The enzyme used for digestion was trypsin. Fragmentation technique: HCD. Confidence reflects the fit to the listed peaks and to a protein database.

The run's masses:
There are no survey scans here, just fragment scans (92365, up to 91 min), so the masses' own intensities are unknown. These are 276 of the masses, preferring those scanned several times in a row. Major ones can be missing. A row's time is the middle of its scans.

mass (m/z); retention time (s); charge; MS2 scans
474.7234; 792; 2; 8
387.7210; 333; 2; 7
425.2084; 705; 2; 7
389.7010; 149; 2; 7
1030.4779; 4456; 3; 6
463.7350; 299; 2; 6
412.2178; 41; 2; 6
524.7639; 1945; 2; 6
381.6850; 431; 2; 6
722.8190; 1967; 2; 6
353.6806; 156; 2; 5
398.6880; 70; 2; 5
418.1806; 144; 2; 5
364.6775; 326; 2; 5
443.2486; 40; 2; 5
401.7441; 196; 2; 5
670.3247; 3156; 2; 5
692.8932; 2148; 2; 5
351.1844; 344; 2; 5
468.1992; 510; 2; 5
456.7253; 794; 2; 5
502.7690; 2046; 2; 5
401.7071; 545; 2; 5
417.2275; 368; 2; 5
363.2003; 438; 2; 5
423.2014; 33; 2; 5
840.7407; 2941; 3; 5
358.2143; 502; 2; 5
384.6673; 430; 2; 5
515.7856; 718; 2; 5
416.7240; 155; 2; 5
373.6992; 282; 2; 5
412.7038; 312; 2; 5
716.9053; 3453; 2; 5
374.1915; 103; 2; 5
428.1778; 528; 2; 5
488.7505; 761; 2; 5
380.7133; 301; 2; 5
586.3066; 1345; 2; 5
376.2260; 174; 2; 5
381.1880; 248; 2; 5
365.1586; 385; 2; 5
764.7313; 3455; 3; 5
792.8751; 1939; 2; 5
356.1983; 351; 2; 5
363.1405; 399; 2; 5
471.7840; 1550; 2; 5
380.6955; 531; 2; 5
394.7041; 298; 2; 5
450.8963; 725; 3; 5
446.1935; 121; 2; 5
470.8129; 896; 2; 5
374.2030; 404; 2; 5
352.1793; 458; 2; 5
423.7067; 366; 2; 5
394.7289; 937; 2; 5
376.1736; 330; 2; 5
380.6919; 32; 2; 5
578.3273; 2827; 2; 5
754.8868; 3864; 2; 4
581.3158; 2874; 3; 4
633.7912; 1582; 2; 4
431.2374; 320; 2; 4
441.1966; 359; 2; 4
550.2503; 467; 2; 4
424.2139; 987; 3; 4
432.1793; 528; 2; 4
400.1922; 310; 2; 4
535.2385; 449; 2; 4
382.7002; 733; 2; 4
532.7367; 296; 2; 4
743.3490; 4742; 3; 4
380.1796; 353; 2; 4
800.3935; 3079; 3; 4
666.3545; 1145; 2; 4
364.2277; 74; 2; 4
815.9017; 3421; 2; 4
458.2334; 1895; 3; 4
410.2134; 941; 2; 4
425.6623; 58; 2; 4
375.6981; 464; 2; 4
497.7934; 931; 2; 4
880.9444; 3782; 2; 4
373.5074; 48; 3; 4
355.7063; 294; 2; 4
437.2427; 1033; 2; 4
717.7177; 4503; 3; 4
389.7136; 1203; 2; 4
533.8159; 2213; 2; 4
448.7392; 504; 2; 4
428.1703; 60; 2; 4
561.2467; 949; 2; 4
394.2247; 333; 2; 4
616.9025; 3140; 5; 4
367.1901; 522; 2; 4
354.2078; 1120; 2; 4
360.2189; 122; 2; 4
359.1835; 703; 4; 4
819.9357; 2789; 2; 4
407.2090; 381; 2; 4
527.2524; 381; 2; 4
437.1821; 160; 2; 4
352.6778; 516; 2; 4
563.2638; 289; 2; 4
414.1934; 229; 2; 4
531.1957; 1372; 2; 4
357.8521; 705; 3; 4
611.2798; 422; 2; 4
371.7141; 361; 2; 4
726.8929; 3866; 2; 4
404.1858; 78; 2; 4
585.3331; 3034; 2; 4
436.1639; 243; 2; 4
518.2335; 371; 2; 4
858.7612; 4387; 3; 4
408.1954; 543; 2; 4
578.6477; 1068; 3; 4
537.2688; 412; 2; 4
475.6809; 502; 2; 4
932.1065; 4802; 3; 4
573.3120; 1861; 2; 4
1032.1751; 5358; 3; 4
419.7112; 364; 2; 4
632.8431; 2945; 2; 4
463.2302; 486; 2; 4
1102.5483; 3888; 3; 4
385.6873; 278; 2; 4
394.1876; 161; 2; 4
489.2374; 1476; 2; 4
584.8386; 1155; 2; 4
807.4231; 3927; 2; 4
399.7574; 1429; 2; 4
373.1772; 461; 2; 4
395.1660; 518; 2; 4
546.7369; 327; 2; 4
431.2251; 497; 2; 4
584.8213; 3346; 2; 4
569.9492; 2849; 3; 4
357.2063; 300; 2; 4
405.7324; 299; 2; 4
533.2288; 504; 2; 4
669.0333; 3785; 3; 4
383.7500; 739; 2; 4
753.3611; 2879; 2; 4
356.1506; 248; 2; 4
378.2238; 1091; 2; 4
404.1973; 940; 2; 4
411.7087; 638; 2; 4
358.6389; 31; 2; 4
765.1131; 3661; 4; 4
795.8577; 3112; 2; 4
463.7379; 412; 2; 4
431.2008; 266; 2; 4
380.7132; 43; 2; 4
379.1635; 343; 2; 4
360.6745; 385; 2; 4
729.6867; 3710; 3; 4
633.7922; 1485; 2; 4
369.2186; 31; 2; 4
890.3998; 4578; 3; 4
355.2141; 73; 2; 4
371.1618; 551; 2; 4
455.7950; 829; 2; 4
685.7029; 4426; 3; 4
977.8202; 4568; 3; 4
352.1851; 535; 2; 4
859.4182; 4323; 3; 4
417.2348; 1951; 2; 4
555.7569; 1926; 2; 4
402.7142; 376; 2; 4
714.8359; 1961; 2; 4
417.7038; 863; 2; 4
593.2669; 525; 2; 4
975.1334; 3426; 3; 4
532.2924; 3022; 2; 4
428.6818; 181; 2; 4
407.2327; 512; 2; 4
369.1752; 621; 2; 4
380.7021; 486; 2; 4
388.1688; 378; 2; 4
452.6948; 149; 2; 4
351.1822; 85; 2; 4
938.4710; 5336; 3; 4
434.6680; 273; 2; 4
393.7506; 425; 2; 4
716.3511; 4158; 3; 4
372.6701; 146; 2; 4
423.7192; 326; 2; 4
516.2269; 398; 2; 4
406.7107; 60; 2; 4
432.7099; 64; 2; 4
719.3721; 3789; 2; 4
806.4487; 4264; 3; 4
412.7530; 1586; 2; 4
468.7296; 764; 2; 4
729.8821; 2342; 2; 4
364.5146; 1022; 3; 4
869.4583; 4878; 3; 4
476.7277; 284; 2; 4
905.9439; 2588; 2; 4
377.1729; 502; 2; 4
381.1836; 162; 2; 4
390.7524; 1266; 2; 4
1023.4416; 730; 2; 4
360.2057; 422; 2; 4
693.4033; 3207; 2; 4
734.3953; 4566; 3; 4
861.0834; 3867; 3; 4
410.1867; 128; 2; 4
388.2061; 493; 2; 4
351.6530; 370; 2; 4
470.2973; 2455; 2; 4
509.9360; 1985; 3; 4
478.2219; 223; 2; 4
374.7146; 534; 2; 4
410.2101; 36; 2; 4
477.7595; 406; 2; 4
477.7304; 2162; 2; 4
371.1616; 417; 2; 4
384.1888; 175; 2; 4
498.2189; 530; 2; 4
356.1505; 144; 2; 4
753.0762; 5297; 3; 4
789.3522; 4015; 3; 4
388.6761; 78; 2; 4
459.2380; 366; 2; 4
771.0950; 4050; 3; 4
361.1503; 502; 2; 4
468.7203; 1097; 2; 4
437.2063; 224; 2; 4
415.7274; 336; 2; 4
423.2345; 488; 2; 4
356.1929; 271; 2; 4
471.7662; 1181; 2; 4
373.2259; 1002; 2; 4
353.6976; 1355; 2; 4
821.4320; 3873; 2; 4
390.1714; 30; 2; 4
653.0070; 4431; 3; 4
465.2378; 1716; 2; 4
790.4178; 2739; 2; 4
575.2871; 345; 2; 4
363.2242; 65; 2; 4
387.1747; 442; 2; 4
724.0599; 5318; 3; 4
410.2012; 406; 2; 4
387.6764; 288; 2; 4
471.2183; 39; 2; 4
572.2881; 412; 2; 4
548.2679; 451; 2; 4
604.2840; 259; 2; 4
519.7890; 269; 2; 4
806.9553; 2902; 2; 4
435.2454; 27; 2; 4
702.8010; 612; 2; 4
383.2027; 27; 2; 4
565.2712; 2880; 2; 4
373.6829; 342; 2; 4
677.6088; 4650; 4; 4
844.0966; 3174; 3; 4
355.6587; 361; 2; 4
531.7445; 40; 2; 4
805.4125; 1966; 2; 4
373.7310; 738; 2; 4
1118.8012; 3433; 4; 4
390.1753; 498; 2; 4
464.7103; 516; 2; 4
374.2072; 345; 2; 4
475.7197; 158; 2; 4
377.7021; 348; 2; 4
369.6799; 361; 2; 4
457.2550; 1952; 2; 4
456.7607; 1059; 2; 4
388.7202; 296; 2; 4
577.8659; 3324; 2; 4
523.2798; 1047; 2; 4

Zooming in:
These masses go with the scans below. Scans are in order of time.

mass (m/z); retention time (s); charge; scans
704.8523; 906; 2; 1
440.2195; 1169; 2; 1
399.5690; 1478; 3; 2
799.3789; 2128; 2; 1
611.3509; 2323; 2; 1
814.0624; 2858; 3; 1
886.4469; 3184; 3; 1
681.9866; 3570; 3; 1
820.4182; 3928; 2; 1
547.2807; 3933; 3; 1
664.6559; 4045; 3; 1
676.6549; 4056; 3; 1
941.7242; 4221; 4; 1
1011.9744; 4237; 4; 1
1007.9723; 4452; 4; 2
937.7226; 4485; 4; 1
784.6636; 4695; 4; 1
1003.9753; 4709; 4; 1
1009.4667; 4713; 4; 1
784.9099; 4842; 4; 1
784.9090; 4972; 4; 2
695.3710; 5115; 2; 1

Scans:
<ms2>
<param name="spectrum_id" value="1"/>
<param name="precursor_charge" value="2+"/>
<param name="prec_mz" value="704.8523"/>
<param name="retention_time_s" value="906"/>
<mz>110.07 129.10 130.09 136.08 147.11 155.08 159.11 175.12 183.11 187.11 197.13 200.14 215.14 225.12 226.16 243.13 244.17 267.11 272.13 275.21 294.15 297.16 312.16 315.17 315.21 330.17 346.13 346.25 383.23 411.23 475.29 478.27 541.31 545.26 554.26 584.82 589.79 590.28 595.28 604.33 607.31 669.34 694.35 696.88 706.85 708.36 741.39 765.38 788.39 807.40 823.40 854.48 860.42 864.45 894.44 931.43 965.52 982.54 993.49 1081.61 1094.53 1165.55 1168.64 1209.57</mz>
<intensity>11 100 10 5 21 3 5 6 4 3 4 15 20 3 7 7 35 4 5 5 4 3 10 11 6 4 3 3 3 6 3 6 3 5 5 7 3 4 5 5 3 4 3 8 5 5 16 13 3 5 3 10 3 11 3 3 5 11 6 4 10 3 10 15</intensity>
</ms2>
Peaks accounted for:
y1 +K 147.11
y2 +P 244.17
y3 +A 315.21
y4 +Y 478.27
y5 +E 607.31
y6 +T 708.36
y7 +G 765.38
y8 +V 864.45
y9 +E 993.49
y10 +T 1094.53
y11 +D 1209.57
y12++ +K 669.34
b2 +AK 200.14
b3 +D 315.17
b5 +TE 545.26
b9 931.43
b11 +YA 1165.55
y1-H2O 129.10
y1-NH3 130.09
y2-H2O 226.16
y5-NH3 590.28
b2-NH3 183.11
b3-H2O 297.16
internal TEV-H2O 312.16
internal TEV 330.17
internal DTE 346.13
imm. Y 136.08
Candidate: AKDTEVGTEYAPK
Confidence: 0.99
Alternatives: none

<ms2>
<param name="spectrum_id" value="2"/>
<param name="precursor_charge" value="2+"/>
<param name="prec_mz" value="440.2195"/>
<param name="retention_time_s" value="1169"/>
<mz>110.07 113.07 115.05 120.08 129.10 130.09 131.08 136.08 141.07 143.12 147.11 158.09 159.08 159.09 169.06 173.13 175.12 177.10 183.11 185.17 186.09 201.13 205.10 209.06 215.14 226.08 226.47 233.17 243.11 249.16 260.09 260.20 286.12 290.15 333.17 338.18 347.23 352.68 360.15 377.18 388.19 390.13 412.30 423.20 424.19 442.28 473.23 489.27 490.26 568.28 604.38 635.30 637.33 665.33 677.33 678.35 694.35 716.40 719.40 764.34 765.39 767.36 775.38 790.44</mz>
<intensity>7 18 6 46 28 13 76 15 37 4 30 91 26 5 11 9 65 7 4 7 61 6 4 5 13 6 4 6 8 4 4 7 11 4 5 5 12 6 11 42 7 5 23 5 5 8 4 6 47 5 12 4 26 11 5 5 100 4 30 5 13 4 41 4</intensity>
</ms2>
Peaks accounted for:
y1 +R 175.12
y2 +D 290.15
y3 +S 377.18
y4 +I 490.26
y5 +F 637.33
y6 +G 694.35
y7 +A 765.39
b2 +NA 186.09
b3 +G 243.11
y3-NH3 360.15
y4-NH3 473.23
y6-NH3 677.33
b2-NH3 169.06
b3-NH3 226.08
a2 158.09
internal IS-CO 173.13
internal GF-CO 177.10
internal IS-H2O 183.11
internal IS 201.13
internal GF 205.10
imm. F 120.08
a2 13C 159.09
Candidate: NAGFISDR
Confidence: 0.99
Alternatives: none

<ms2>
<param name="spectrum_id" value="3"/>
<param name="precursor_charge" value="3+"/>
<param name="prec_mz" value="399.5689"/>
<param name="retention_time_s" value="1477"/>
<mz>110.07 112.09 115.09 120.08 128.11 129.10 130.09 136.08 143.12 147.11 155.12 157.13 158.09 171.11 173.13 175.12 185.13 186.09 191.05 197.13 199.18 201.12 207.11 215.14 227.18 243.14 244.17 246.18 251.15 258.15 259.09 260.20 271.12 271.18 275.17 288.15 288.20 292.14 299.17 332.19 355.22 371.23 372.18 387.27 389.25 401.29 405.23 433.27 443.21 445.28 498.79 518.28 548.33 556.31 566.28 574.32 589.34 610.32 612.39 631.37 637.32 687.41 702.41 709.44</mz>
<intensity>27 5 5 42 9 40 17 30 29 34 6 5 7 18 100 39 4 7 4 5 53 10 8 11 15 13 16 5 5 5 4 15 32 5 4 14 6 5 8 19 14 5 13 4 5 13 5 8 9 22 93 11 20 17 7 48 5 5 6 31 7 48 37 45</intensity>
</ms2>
Peaks accounted for:
y1 +R 175.12
y2 +L 288.20
y3 +V 387.27
y5 +PQ 612.39
y6 +P 709.44
y6++ 355.22
y7++ +R 433.27
y8++ +M 498.79
y9++ +V 548.33
b2 +TV 201.12
y1-NH3 158.09
y2-NH3 271.18
a2 173.13
imm. R-NH3 112.09
Candidate: TVMRPPQVLR
Confidence: 0.99
Alternatives: none

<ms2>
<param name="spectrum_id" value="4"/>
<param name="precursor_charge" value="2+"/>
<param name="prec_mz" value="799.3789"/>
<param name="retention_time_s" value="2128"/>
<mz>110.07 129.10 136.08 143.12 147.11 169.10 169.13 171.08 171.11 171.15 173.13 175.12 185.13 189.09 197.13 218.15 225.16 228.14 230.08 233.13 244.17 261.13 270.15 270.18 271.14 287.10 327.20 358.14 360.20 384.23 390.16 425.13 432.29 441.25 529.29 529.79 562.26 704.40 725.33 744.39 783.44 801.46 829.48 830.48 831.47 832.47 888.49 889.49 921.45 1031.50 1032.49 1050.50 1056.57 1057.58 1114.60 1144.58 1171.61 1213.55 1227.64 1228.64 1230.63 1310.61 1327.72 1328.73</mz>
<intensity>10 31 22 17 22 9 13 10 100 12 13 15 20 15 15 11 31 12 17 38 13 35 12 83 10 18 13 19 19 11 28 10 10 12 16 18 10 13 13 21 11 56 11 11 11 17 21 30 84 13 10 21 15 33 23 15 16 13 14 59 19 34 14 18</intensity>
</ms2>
Peaks accounted for:
y1 +R 175.12
y4 +GGA 360.20
y6 +SD 562.26
y7 +Y 725.33
y9 +PV 921.45
y10 +E 1050.50
y11 +Y 1213.55
y12 +P 1310.61
b2 +TS 189.09
y10-H2O 1032.49
b2-H2O 171.08
b3-H2O 270.15
internal DGG 230.08
imm. Y 136.08
Candidate: TSVPYEPVYSDGGAR
Confidence: 0.99
Alternatives: none
Apparently also in the isolation window: VAVVGGGPAGGAAAETLAK, 2+, precursor 798.44. Ions: y1 147.11, b2 171.11, y2 218.15, b3 270.18, y4 432.29, y9 831.47, y12 1056.57, y15 1227.64

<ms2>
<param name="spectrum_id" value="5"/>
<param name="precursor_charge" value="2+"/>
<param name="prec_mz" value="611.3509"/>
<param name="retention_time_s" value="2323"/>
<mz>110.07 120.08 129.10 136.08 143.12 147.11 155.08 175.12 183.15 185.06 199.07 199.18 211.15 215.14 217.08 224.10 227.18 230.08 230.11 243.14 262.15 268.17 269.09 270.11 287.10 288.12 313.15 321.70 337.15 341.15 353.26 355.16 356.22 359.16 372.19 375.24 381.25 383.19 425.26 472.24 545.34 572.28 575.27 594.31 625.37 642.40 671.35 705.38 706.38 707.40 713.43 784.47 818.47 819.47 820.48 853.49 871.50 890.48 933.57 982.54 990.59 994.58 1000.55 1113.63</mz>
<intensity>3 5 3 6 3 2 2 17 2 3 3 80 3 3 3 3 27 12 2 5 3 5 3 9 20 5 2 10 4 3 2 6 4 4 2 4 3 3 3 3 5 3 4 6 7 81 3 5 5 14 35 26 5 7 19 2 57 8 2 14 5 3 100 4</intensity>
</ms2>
Peaks accounted for:
y1 +R 175.12
y5 572.28
y6 +V 671.35
y9 +PLL 994.58
b8-H2O 818.47
b8-NH3 819.47
Candidate: INPLLVGENPR
Confidence: 0.35
Alternatives: none

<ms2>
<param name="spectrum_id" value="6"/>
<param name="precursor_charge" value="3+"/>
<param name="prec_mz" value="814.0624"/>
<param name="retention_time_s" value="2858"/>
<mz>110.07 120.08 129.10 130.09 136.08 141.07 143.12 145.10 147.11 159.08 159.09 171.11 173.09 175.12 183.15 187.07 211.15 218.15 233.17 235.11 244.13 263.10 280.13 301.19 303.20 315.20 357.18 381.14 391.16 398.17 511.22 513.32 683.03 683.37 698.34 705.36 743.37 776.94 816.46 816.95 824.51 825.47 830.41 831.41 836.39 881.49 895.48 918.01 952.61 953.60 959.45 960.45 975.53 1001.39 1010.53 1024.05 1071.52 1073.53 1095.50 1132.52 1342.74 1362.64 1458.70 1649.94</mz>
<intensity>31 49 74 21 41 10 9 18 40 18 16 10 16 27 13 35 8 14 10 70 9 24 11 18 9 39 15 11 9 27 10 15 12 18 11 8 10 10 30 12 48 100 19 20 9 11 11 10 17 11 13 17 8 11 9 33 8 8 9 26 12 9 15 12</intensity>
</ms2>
Peaks accounted for:
y1 +K 147.11
y2 +A 218.15
y11 1132.52
y14 +PTQ 1458.70
b2 +GE 187.07
b4 +IG 357.18
y1-H2O 129.10
y1-NH3 130.09
a2 159.08
imm. H 110.07
imm. F 120.08
imm. W 159.09
Candidate: GEIGIVFEHPTQPGNQSGGWMAK
Confidence: 0.90
Alternatives: none

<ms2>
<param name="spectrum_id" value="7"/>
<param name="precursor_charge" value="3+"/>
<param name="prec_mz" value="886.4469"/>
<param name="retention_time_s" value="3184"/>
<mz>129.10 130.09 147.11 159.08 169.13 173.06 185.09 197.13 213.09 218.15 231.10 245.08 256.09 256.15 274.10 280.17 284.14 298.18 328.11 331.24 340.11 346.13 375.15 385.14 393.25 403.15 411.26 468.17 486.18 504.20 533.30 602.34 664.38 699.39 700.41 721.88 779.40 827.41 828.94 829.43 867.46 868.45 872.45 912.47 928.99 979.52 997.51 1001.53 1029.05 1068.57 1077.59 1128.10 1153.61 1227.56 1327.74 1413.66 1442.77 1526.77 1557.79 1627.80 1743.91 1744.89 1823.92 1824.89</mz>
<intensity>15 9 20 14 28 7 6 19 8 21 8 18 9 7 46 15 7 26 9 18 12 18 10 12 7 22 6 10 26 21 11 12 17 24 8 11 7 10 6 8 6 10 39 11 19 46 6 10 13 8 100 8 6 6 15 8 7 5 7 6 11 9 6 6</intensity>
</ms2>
Peaks accounted for:
y1 +K 147.11
y2 +A 218.15
y3 +L 331.24
y5 +SD 533.30
y10 1001.53
y13 +GIR 1327.74
y13++ 664.38
y14 +D 1442.77
y14++ 721.88
y15 +D 1557.79
y15++ 779.40
y16++ +V 828.94
y17++ +S 872.45
y18++ +I 928.99
y19++ +T 979.52
y20++ +V 1029.05
y21++ +P 1077.59
y22++ +T 1128.10
b2 +TG 159.08
b3 +D 274.10
b4 +E 403.15
b5 +T 504.20
y1-H2O 129.10
y1-NH3 130.09
y21-H2O++ 1068.57
b3-H2O 256.09
b4-H2O 385.14
b5-H2O 486.18
a4 375.15
internal PV-CO 169.13
internal GD 173.06
internal PV 197.13
internal ET-H2O 213.09
internal ET 231.10
internal DE 245.08
internal TPV-H2O 280.17
internal TPV 298.18
internal DET-H2O 328.11
internal DET 346.13
internal PVTI 411.26
Candidate: TGDETPVTISVDDGIRPNASVSDLAK
Confidence: 0.99
Alternatives: none

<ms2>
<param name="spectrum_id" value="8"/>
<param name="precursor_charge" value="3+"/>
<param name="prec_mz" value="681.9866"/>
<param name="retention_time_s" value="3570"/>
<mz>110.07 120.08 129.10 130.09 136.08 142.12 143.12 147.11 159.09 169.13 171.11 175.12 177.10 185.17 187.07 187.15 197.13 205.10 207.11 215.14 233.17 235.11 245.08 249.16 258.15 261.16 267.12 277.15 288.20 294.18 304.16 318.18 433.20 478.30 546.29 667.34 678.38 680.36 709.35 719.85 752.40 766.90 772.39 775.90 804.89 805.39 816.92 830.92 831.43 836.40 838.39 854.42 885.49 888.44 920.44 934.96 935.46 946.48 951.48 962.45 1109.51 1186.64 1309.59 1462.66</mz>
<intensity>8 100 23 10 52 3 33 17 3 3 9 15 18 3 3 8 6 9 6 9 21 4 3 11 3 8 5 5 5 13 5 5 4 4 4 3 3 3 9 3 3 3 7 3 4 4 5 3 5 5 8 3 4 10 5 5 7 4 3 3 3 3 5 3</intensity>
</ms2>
Peaks accounted for:
y1 +R 175.12
y2 +L 288.20
y7 836.40
y8 +V 935.46
y15++ 920.44
b2 +GF 205.10
b9 1109.51
y7-CH4SO 772.39
y15-CH4SO++ 888.44
a2 177.10
imm. F 120.08
Candidate: GFDEEIRDFVGEQM[+15.9949]SLR
Confidence: 0.90
Alternatives: none

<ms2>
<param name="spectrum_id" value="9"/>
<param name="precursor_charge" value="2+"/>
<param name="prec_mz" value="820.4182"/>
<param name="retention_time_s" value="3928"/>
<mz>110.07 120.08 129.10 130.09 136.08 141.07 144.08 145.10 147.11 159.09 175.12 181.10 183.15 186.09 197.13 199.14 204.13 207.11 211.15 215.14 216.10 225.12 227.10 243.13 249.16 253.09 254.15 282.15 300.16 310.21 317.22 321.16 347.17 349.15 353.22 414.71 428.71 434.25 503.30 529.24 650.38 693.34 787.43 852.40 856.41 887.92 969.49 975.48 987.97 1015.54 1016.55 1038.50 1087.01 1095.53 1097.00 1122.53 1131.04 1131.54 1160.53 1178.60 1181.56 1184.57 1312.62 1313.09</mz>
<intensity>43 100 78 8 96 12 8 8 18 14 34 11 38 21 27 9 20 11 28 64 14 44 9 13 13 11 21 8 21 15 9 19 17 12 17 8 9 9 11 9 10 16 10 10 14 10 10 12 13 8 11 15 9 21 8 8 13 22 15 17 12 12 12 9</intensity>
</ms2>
Peaks accounted for:
y1 +K 147.11
y2 +G 204.13
y3 +L 317.22
y4 +W 503.30
y5 +F 650.38
y6 +H 787.43
y8 +DI 1015.54
y9 +Y 1178.60
b3 +GGA 186.09
b4 +Y 349.15
y1-H2O 129.10
y1-NH3 130.09
a4 321.16
imm. H 110.07
imm. F 120.08
imm. Y 136.08
imm. W 159.09
Candidate: GGAYLYDIHFWLGK
Confidence: 0.95
Alternatives: none

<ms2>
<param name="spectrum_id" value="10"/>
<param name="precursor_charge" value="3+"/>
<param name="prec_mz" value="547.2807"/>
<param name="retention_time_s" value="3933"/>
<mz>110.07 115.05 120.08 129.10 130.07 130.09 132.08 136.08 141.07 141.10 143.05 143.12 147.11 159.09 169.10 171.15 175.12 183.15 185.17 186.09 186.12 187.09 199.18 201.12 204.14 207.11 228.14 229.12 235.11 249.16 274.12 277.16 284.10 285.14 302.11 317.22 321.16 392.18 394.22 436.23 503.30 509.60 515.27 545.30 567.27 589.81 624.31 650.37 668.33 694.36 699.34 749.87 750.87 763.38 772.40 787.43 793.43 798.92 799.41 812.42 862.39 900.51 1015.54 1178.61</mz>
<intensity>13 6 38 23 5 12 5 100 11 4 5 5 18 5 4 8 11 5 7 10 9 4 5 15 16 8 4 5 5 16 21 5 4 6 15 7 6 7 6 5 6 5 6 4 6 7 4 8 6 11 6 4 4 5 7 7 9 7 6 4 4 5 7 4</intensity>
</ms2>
The same neutral mass as scan 9, at another charge and at about the same time. Shared peaks include that scan's y1, y2, y3, y4, y5, y6, y8 and y9.
Peaks accounted for:
y1 +K 147.11
y2 +G 204.14
y3 +L 317.22
y4 +W 503.30
y5 +F 650.37
y6 +H 787.43
y6++ 394.22
y7 +I 900.51
y8 +D 1015.54
y9 +Y 1178.61
y9++ 589.81
b2 +GG 115.05
b3 +A 186.09
y1-H2O 129.10
y1-NH3 130.09
y2-H2O 186.12
internal DI-CO 201.12
internal AY-CO 207.11
internal DI 229.12
internal AY 235.11
internal YL-CO 249.16
internal YL 277.16
internal HF 285.14
internal LYD 392.18
imm. H 110.07
imm. F 120.08
imm. Y 136.08
imm. W 159.09
Candidate: GGAYLYDIHFWLGK
Confidence: 0.95
Alternatives: none

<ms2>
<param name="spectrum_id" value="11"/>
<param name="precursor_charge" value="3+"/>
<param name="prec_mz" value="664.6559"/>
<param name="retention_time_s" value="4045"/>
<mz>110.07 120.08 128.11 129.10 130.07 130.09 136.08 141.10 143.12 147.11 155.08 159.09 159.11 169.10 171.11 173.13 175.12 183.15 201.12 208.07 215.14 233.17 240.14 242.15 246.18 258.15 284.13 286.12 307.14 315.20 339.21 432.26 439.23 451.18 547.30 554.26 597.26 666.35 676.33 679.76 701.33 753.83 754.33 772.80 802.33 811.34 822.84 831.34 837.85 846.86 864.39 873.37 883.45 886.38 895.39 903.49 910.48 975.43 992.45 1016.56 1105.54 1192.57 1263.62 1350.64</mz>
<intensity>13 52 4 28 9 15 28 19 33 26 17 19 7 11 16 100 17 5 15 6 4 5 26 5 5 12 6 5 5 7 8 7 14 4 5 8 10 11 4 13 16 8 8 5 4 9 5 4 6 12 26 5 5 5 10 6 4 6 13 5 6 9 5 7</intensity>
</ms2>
Peaks accounted for:
y1 +R 175.12
y3 +TY 439.23
y4 +D 554.26
y5 +F 701.33
y6 +Y 864.39
y7 +Q 992.45
y8 +L 1105.54
y9 +S 1192.57
y11 +SA 1350.64
b2 +GI 171.11
b3 +S 258.15
y7-NH3 975.43
b3-H2O 240.14
b4-H2O 339.21
a2 143.12
internal PGM 286.12
imm. F 120.08
imm. Y 136.08
Candidate: GISVPGMSASLQYFDTYR
Confidence: 0.99
Alternatives: none

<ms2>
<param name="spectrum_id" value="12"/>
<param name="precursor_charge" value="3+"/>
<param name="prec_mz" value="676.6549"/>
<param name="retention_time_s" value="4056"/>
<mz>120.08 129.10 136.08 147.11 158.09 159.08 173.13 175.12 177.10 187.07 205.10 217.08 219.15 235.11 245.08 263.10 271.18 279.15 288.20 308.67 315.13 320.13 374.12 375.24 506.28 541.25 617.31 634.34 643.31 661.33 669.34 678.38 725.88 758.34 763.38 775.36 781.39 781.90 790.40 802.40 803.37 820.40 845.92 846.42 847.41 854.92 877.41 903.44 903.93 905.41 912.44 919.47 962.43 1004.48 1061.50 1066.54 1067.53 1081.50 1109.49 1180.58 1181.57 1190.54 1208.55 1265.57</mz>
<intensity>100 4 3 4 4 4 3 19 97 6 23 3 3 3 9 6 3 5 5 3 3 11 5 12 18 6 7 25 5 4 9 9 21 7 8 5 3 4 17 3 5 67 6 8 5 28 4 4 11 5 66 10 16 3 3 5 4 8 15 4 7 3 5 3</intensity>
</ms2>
Relative to scan 8, the neutral mass is about 16.00 Da lighter. The peaks in common include that scan's b2, b9, y1 and y2. Shifted by that mass, divided by the ion's charge: that scan's y7 to 820.40, y8 to 919.47, y15++ to 912.44.
Peaks accounted for:
y1 +R 175.12
y2 +L 288.20
y3 +S 375.24
y4 +M 506.28
y5 +Q 634.34
y6 +E 763.38
y7 +G 820.40
y8 +V 919.47
y9 +F 1066.54
y10 +D 1181.57
y11++ +R 669.34
y12++ +I 725.88
y13++ +E 790.40
y14++ +E 854.92
y15++ +D 912.44
b2 +GF 205.10
b3 +D 320.13
b8 962.43
b9 +F 1109.49
b11 +VG 1265.57
y1-NH3 158.09
y2-NH3 271.18
y5-NH3 617.31
y5-H2O++ 308.67
y7-NH3 803.37
y13-H2O++ 781.39
y14-H2O++ 845.92
y14-NH3++ 846.42
y15-H2O++ 903.44
y15-NH3++ 903.93
a2 177.10
a9 1081.50
internal GE-CO 159.08
internal GE 187.07
internal DE-CO 217.08
internal FD-CO 235.11
internal DE 245.08
internal FD 263.10
internal GEQ 315.13
internal DEE 374.12
imm. F 120.08
y13-H2O++ 13C 781.90
Candidate: GFDEEIRDFVGEQMSLR
Confidence: 0.99
Alternatives: none

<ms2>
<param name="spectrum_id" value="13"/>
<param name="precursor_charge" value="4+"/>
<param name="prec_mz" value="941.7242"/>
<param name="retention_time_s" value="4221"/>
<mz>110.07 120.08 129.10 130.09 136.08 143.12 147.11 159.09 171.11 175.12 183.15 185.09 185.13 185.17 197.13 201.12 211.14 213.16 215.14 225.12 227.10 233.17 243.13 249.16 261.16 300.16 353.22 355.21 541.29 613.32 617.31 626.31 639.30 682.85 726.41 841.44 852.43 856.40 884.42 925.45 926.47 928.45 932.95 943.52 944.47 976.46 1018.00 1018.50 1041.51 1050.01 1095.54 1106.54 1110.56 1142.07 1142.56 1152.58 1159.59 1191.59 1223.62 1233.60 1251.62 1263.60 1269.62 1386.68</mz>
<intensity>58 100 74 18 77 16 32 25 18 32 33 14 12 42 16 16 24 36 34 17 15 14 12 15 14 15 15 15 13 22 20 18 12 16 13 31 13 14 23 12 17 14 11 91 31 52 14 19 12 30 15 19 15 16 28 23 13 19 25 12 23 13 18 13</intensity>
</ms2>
Peaks accounted for:
y1 +K 147.11
y3 +HA 355.21
y4 +W 541.29
y9 1095.54
y10 +G 1152.58
y11 +A 1223.62
y12 +Y 1386.68
y15++ +PM[+15.9949]H 884.42
y17++ +PS 976.46
y18++ +F 1050.01
y19++ +I 1106.54
y20++ +A 1142.07
y21++ +V 1191.59
b2 +VL 213.16
b6 613.32
b7 +L 726.41
b8 +D 841.44
b12 1269.62
y1-H2O 129.10
y1-NH3 130.09
y2-NH3 201.12
y15-CH4SO++ 852.43
y17-CH4SO++ 944.47
y18-CH4SO++ 1018.00
y21-CH4SO++ 1159.59
b12-H2O 1251.62
a2 185.17
internal VA-CO 143.12
internal VA 171.11
internal PS 185.09
internal AI 185.13
internal TI-H2O 197.13
internal TI 215.14
internal LE-H2O 225.12
internal PE 227.10
internal IF-CO 233.17
internal LE 243.13
internal IF 261.16
imm. H 110.07
imm. F 120.08
imm. Y 136.08
imm. W 159.09
y18-CH4SO++ 13C 1018.50
Candidate: VLEDGVLDPETTIVAIFPSPM[+15.9949]HYAGPTEVQWHAK
Confidence: 0.85
Alternatives: VLEDGVLDPETTIVAIFPSP[+15.9949]MHYAGPTEVQWHAK - 0.05; VLEDGVLDPETTIVAIFPSPMH[+15.9949]YAGPTEVQWHAK - 0.05
The peaks do not settle the modification site.

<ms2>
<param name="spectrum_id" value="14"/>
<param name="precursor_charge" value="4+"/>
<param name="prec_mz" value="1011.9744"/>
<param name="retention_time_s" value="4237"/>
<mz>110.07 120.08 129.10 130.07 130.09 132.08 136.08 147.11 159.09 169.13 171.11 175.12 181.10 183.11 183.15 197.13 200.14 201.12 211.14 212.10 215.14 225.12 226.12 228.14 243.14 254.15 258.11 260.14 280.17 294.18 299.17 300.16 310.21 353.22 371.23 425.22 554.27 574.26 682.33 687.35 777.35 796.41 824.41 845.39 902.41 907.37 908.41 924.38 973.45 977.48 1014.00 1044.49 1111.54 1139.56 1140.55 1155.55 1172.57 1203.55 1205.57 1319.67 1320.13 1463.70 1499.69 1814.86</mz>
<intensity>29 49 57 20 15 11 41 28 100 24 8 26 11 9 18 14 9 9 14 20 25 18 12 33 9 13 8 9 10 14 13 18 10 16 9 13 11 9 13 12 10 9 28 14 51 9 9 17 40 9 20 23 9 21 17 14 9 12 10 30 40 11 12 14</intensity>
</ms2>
Peaks accounted for:
y1 +K 147.11
y2 +F 294.18
y3 +M 425.22
y4 +E 554.27
y5 +Q 682.33
y6 +Y 845.39
y7 +G 902.41
y8 +A 973.45
y9 +A 1044.49
y13 1499.69
y16 +PFA 1814.86
y20++ 1140.55
b2 +LN 228.14
b3 +A 299.17
b7 777.35
b8 +M[+15.9949] 924.38
y1-H2O 129.10
y1-NH3 130.09
y21-NH3++ 1205.57
b8-NH3 907.37
b11-H2O 1203.55
b20-H2O++ 1155.55
a2 200.14
internal PV-CO 169.13
internal VT-H2O 183.11
internal PV 197.13
internal VT 201.12
internal PN 212.10
internal EQ 258.11
internal PNFTNI 687.35
imm. H 110.07
imm. F 120.08
imm. Y 136.08
imm. W 159.09
Candidate: LNATTEM[+15.9949]M[+15.9949]PVTWPNFTNIHPFAPTEQAAGYQEMFK
Confidence: 0.90
Alternatives: none

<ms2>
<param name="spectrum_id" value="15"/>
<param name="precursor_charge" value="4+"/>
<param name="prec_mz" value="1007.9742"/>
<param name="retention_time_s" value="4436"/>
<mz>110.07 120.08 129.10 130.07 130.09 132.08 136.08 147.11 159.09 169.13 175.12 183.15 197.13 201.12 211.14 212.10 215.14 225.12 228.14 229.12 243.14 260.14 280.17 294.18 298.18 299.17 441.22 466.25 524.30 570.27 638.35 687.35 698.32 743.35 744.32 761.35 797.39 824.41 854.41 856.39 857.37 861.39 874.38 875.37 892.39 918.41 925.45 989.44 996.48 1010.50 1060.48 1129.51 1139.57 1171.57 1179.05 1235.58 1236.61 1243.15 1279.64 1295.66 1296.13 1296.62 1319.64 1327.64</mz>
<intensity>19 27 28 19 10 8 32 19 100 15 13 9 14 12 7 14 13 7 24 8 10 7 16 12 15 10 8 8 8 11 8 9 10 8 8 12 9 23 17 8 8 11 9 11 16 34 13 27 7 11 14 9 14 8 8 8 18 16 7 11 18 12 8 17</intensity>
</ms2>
Relative to scan 14, this peptide measures about 16.00 Da lighter. Shared peaks include scan 14's b2, b3, y1 and y2. Shifted by that mass: that scan's b7 to 761.35.
Peaks accounted for:
y1 +K 147.11
y2 +F 294.18
y3 +M[+15.9949] 441.22
y4 +E 570.27
y5 +Q 698.32
y6 +Y 861.39
y7 +G 918.41
y9 +AA 1060.48
y23++ 1327.64
b2 +LN 228.14
b3 +A 299.17
b7 761.35
b8 +M 892.39
b9 +P 989.44
y1-H2O 129.10
y1-NH3 130.09
y7-CH4SO 854.41
y8-CH4SO 925.45
y9-CH4SO 996.48
b7-H2O 743.35
b7-NH3 744.32
b8-H2O 874.38
b8-NH3 875.37
b11-H2O 1171.57
b20-H2O++ 1139.57
internal PV-CO 169.13
internal PV 197.13
internal VT 201.12
internal PN 212.10
internal PVT-H2O 280.17
internal PVT 298.18
internal TNIH 466.25
internal PNFTNI 687.35
imm. H 110.07
imm. F 120.08
imm. Y 136.08
imm. W 159.09
Candidate: LNATTEMMPVTWPNFTNIHPFAPTEQAAGYQEM[+15.9949]FK
Confidence: 0.90
Alternatives: none

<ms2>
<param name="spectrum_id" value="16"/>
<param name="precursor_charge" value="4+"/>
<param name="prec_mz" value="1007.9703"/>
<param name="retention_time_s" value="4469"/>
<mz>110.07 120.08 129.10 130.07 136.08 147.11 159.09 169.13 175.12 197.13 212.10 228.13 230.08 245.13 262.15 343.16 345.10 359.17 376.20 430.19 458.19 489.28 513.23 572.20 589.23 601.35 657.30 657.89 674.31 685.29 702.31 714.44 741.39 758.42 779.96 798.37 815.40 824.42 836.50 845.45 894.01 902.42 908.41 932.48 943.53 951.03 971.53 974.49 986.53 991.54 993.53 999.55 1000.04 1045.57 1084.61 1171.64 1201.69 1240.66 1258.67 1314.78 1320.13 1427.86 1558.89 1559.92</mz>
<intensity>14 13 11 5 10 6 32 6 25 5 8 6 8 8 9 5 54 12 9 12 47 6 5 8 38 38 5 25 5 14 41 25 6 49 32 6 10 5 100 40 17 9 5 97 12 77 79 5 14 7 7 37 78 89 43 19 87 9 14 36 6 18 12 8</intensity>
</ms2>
Peaks accounted for:
y1 +K 147.11
y7 902.42
b2 +LN 228.13
y1-H2O 129.10
imm. H 110.07
imm. F 120.08
imm. Y 136.08
imm. W 159.09
Candidate: LNATTEM[+15.9949]MPVTWPNFTNIHPFAPTEQAAGYQEMFK
Confidence: 0.25
Alternatives: LNATTEMM[+15.9949]PVTWPNFTNIHPFAPTEQAAGYQEMFK - 0.25; LNATTEMMPVTWPNFTNIHPFAPTEQAAGYQEM[+15.9949]FK - 0.10
The peaks do not settle the modification site.

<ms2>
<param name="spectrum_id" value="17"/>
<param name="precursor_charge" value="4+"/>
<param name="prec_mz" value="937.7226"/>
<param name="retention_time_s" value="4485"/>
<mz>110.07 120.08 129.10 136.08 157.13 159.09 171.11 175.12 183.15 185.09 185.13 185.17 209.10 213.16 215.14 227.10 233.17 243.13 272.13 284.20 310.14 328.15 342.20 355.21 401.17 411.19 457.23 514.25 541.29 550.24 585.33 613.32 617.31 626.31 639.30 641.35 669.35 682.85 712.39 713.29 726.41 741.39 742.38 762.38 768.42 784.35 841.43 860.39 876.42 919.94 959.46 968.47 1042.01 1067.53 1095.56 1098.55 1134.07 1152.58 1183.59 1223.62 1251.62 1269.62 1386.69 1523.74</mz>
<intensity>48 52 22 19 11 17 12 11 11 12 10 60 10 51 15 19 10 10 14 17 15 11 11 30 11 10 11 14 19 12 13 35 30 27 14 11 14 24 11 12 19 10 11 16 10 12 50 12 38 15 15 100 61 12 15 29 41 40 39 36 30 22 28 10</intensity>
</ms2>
Compared with scan 13, the neutral mass is about 16.01 Da lighter. Recurring here: that scan's b8, b12, y3, y4, y9, y10, y11 and y12. Shifted by that mass, divided by the ion's charge: that scan's y15++ to 876.42, y17++ to 968.47, y18++ to 1042.01, y19++ to 1098.55, y20++ to 1134.07.
Peaks accounted for:
y3 +HAK 355.21
y4 +W 541.29
y5 +Q 669.35
y6 +V 768.42
y9 +PTE 1095.56
y10 +G 1152.58
y11 +A 1223.62
y12 +Y 1386.69
y13 +H 1523.74
y13++ 762.38
y15++ +PM 876.42
y16++ +S 919.94
y17++ +P 968.47
y18++ +F 1042.01
y19++ +I 1098.55
y20++ +A 1134.07
y21++ +V 1183.59
b2 +VL 213.16
b3 +E 342.20
b4 +D 457.23
b5 +G 514.25
b6 +V 613.32
b7 +L 726.41
b8 +D 841.43
b10 +PE 1067.53
b12 +TT 1269.62
y1-H2O 129.10
y17-H2O++ 959.46
b12-H2O 1251.62
a2 185.17
internal VA 171.11
internal PS 185.09
internal HA 209.10
internal TI 215.14
internal PE 227.10
internal LE 243.13
internal DGV 272.13
internal IVA 284.20
internal PET-H2O 310.14
internal PET 328.15
internal EDGV 401.17
internal PSPMH 550.24
internal PETTIV 641.35
imm. H 110.07
imm. F 120.08
imm. Y 136.08
imm. W 159.09
Candidate: VLEDGVLDPETTIVAIFPSPMHYAGPTEVQWHAK
Confidence: 0.99
Alternatives: none

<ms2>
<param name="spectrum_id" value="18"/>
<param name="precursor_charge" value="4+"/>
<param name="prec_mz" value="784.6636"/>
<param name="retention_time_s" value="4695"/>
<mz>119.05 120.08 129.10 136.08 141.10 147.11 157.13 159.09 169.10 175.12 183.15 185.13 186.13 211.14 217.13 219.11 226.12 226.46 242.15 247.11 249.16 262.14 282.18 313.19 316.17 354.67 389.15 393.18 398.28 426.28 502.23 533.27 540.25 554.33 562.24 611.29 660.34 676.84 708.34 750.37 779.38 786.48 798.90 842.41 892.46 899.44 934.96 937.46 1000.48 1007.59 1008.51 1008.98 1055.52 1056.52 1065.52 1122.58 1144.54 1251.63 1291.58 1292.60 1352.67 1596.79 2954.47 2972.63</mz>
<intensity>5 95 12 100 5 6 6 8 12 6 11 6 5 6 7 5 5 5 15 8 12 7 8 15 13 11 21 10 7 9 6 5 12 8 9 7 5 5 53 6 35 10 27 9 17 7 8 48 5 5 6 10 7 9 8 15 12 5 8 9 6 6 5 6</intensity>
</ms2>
Peaks accounted for:
y1 +R 175.12
y8 937.46
y10 +GK 1122.58
y11 +E 1251.63
y12 +T 1352.67
y12++ 676.84
y13++ +F 750.37
y14 +P 1596.79
y14++ 798.90
y15++ +S 842.41
y16++ +N 899.44
y17++ +A 934.96
b3 +AGL 242.15
b4 +A 313.19
b5 +L 426.28
b6 +Q 554.33
b11 1007.59
y19-NH3++ 1056.52
a5 398.28
internal LA-CO 157.13
internal PI-CO 183.15
internal LA 185.13
internal GK 186.13
internal PI 211.14
internal FA 219.11
internal QP 226.12
internal PIA 282.18
internal PFTEGK 660.34
imm. F 120.08
imm. Y 136.08
Candidate: AGLALQPIATALFANSPFTEGKPNGYLSMR
Confidence: 0.99
Alternatives: none

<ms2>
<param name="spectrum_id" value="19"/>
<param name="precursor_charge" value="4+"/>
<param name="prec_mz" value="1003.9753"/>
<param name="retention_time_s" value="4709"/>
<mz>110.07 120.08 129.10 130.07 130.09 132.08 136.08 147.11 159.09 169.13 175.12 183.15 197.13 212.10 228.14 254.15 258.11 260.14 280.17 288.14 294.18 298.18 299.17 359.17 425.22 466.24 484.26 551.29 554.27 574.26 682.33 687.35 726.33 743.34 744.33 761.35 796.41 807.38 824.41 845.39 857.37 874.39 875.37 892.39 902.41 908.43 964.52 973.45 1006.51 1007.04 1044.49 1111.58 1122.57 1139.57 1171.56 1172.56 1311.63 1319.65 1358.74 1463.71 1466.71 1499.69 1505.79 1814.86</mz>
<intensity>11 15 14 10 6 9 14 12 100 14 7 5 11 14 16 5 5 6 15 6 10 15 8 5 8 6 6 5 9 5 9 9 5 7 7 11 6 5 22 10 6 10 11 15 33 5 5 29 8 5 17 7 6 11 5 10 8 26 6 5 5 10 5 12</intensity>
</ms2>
Relative to scan 15, the neutral mass is about 16.00 Da lighter. Recurring here: scan 15's b2, b3, b7, b8, y1 and y2. Shifted by that mass: that scan's y3 to 425.22, y4 to 554.27, y5 to 682.33, y6 to 845.39, y7 to 902.41.
Peaks accounted for:
y1 +K 147.11
y2 +F 294.18
y3 +M 425.22
y4 +E 554.27
y5 +Q 682.33
y6 +Y 845.39
y7 +G 902.41
y8 +A 973.45
y9 +A 1044.49
y13 1499.69
y16 +PFA 1814.86
b2 +LN 228.14
b3 +A 299.17
b7 761.35
b8 +M 892.39
y1-H2O 129.10
y1-NH3 130.09
b7-H2O 743.34
b7-NH3 744.33
b8-H2O 874.39
b8-NH3 875.37
internal PV-CO 169.13
internal PV 197.13
internal PN 212.10
internal EQ 258.11
internal TW-CO 260.14
internal PVT-H2O 280.17
internal TW 288.14
internal PVT 298.18
internal PNF 359.17
internal TNIH 466.24
internal PVTW 484.26
internal PNFTN 574.26
internal PNFTNI 687.35
imm. H 110.07
imm. F 120.08
imm. Y 136.08
imm. W 159.09
Candidate: LNATTEMMPVTWPNFTNIHPFAPTEQAAGYQEMFK
Confidence: 0.99
Alternatives: none

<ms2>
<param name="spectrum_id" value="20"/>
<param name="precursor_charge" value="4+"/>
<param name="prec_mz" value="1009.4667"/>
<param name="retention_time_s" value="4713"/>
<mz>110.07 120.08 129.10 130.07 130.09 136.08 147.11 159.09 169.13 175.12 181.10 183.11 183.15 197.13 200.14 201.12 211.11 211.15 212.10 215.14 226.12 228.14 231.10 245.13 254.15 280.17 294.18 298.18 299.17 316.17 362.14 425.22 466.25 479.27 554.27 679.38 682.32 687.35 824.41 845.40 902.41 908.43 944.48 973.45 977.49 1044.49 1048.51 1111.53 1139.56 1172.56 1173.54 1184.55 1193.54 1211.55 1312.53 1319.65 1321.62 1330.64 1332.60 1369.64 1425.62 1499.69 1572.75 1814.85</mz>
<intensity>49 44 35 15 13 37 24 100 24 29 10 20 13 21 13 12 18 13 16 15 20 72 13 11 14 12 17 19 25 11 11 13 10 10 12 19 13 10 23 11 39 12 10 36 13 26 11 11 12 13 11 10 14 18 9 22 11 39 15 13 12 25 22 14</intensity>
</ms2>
Peaks accounted for:
y1 +K 147.11
y2 +F 294.18
y3 +M 425.22
y4 +E 554.27
y5 +Q 682.32
y6 +Y 845.40
y7 +G 902.41
y8 +A 973.45
y9 +A 1044.49
y10 +Q 1172.56
y13 +PTE 1499.69
y16 +PFA 1814.85
y23++ 1319.65
b2 +LN 228.14
b3 +A 299.17
b11 1211.55
y1-H2O 129.10
y1-NH3 130.09
b2-NH3 211.11
b11-H2O 1193.54
a2 200.14
internal PV-CO 169.13
internal VT-H2O 183.11
internal PV 197.13
internal VT 201.12
internal PN 212.10
internal TE 231.10
internal PF 245.13
internal PVT-H2O 280.17
internal PVT 298.18
internal PFA 316.17
internal TNIH 466.25
internal PNFTNI 687.35
imm. H 110.07
imm. F 120.08
imm. Y 136.08
imm. W 159.09
Candidate: LNATTEMMPVTWPNFTNIHPFAPTEQAAGYQEMFK + a sodium ion in place of a proton (+21.982 Da) (site open)
Confidence: 0.40
Alternatives: none

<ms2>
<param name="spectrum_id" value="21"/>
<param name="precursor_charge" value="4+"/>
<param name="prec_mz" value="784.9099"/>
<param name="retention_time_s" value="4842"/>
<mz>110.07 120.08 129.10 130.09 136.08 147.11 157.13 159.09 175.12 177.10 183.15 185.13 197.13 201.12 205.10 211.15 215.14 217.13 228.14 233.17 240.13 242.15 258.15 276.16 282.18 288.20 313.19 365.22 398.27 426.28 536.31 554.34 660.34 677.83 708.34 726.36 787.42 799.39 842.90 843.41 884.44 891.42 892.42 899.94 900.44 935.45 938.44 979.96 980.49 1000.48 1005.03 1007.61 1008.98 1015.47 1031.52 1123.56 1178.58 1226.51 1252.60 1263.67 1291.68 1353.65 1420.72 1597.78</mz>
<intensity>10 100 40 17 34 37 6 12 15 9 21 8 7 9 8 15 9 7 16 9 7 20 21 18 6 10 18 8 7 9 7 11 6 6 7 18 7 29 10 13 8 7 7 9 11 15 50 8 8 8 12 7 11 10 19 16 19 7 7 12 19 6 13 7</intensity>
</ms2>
Relative to scan 18, this peptide measures about 0.99 Da heavier. Shared peaks include scan 18's b3, b4, b5, b6, b11 and y1. Shifted by that mass: that scan's y8 to 938.44, y10 to 1123.56, y11 to 1252.60, y12 to 1353.65, y14 to 1597.78.
Peaks accounted for:
y1 +R 175.12
y6 726.36
y8 +PN[+0.9840] 938.44
y10 +GK 1123.56
y11 +E 1252.60
y12 +T 1353.65
y14 +PF 1597.78
y14++ 799.39
y15++ +S 842.90
y16++ +N 899.94
y17++ +A 935.45
y18++ +F 1008.98
b3 +AGL 242.15
b4 +A 313.19
b5 +L 426.28
b6 +Q 554.34
b11 1007.61
y6-H2O 708.34
y16-NH3++ 891.42
y18-NH3++ 1000.48
y22-NH3++ 1178.58
b6-H2O 536.31
internal LA-CO 157.13
internal PI-CO 183.15
internal LA 185.13
internal LS 201.12
internal PI 211.15
internal PIA 282.18
internal PFTEGK 660.34
imm. F 120.08
imm. Y 136.08
y16++ 13C 900.44
Candidate: AGLALQPIATALFANSPFTEGKPN[+0.9840]GYLSMR
Confidence: 0.98
Alternatives: none

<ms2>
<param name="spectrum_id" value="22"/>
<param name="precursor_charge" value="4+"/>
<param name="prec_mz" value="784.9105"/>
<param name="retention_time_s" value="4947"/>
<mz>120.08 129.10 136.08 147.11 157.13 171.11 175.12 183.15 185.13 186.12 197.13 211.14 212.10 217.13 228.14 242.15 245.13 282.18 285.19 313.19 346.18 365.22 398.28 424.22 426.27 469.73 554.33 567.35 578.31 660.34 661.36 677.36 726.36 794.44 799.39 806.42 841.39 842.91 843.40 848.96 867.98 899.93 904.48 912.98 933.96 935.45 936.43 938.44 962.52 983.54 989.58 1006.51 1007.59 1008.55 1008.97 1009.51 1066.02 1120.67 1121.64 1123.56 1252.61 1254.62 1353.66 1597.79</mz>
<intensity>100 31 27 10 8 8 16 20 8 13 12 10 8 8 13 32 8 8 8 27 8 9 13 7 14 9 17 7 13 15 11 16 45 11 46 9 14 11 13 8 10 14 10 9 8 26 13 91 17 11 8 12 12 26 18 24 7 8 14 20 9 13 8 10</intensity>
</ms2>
The same precursor as scan 21, but 2 min later. Recurring here: scan 21's y8, y10, y11, y12, y14++, y15++, y16++ and y17++.
Peaks accounted for:
y1 +R 175.12
y6 726.36
y7 +N[+0.9840] 841.39
y8 +P 938.44
y8++ 469.73
y10 +GK 1123.56
y11 +E 1252.61
y12 +T 1353.66
y14++ +PF 799.39
y15++ +S 842.91
y16++ +N 899.93
y17++ +A 935.45
b3 +AGL 242.15
b4 +A 313.19
b5 +L 426.27
b6 +Q 554.33
b11 1007.59
b12 +L 1120.67
y4-NH3++ 245.13
b11-H2O 989.58
a4 285.19
a5 398.28
internal LA-CO 157.13
internal GL 171.11
internal PI-CO 183.15
internal LA 185.13
internal GK 186.12
internal PI 211.14
internal PIA 282.18
internal PFT 346.18
internal PIATAL 567.35
internal PFTEGK 660.34
imm. F 120.08
imm. Y 136.08
y15++ 13C 843.40
Candidate: AGLALQPIATALFANSPFTEGKPN[+0.9840]GYLSMR
Confidence: 0.99
Alternatives: none

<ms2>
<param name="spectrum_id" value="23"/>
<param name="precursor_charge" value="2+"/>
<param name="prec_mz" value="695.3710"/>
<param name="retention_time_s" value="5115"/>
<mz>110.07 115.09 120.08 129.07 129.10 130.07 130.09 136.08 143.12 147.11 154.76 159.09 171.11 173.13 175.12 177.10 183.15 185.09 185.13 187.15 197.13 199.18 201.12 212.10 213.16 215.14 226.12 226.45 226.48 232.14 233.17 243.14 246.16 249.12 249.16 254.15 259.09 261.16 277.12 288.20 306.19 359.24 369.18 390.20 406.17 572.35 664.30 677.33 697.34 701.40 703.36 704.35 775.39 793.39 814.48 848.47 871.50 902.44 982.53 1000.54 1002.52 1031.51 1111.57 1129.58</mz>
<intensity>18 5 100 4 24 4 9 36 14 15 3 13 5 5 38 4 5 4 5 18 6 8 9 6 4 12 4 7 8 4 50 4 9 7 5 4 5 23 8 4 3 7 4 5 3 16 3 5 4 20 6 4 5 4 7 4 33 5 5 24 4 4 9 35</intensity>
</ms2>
Peaks accounted for:
y1 +R 175.12
y2 +A 246.16
y3 +I 359.24
y5 +NV 572.35
y6 +E 701.40
y7 +L 814.48
y8 +G 871.50
y9 +E 1000.54
y10 +E 1129.58
b2 +LF 261.16
b3 +E 390.20
b9 1031.51
y9-H2O 982.53
y10-H2O 1111.57
a2 233.17
internal GL-CO 143.12
internal GL 171.11
internal IA 185.13
internal VI 213.16
internal LE-CO 215.14
internal LE 243.14
internal FE-CO 249.12
internal EE 259.09
internal FE 277.12
internal FEE 406.17
imm. F 120.08
Candidate: LFEEGLENVIAR
Confidence: 0.99
Alternatives: none

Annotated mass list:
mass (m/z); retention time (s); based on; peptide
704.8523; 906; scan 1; AKDTEVGTEYAPK
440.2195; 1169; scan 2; NAGFISDR
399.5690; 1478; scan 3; TVMRPPQVLR
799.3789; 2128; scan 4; TSVPYEPVYSDGGAR
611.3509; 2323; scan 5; INPLLVGENPR (only a guess)
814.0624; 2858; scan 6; GEIGIVFEHPTQPGNQSGGWMAK
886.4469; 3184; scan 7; TGDETPVTISVDDGIRPNASVSDLAK
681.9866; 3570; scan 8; GFDEEIRDFVGEQM[+15.9949]SLR
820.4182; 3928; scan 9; GGAYLYDIHFWLGK
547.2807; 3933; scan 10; GGAYLYDIHFWLGK
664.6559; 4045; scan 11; GISVPGMSASLQYFDTYR
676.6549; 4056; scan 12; GFDEEIRDFVGEQMSLR
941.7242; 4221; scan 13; VLEDGVLDPETTIVAIFPSPM[+15.9949]HYAGPTEVQWHAK (site uncertain)
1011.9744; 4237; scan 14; LNATTEM[+15.9949]M[+15.9949]PVTWPNFTNIHPFAPTEQAAGYQEMFK
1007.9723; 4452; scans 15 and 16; LNATTEMMPVTWPNFTNIHPFAPTEQAAGYQEM[+15.9949]FK
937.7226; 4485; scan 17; VLEDGVLDPETTIVAIFPSPMHYAGPTEVQWHAK
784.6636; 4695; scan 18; AGLALQPIATALFANSPFTEGKPNGYLSMR
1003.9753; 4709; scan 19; LNATTEMMPVTWPNFTNIHPFAPTEQAAGYQEMFK
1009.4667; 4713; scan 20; LNATTEMMPVTWPNFTNIHPFAPTEQAAGYQEMFK, carrying a sodium ion in place of a proton (+21.982 Da) at an undetermined site (only a guess)
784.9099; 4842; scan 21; AGLALQPIATALFANSPFTEGKPN[+0.9840]GYLSMR
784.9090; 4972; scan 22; AGLALQPIATALFANSPFTEGKPN[+0.9840]GYLSMR
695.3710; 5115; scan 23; LFEEGLENVIAR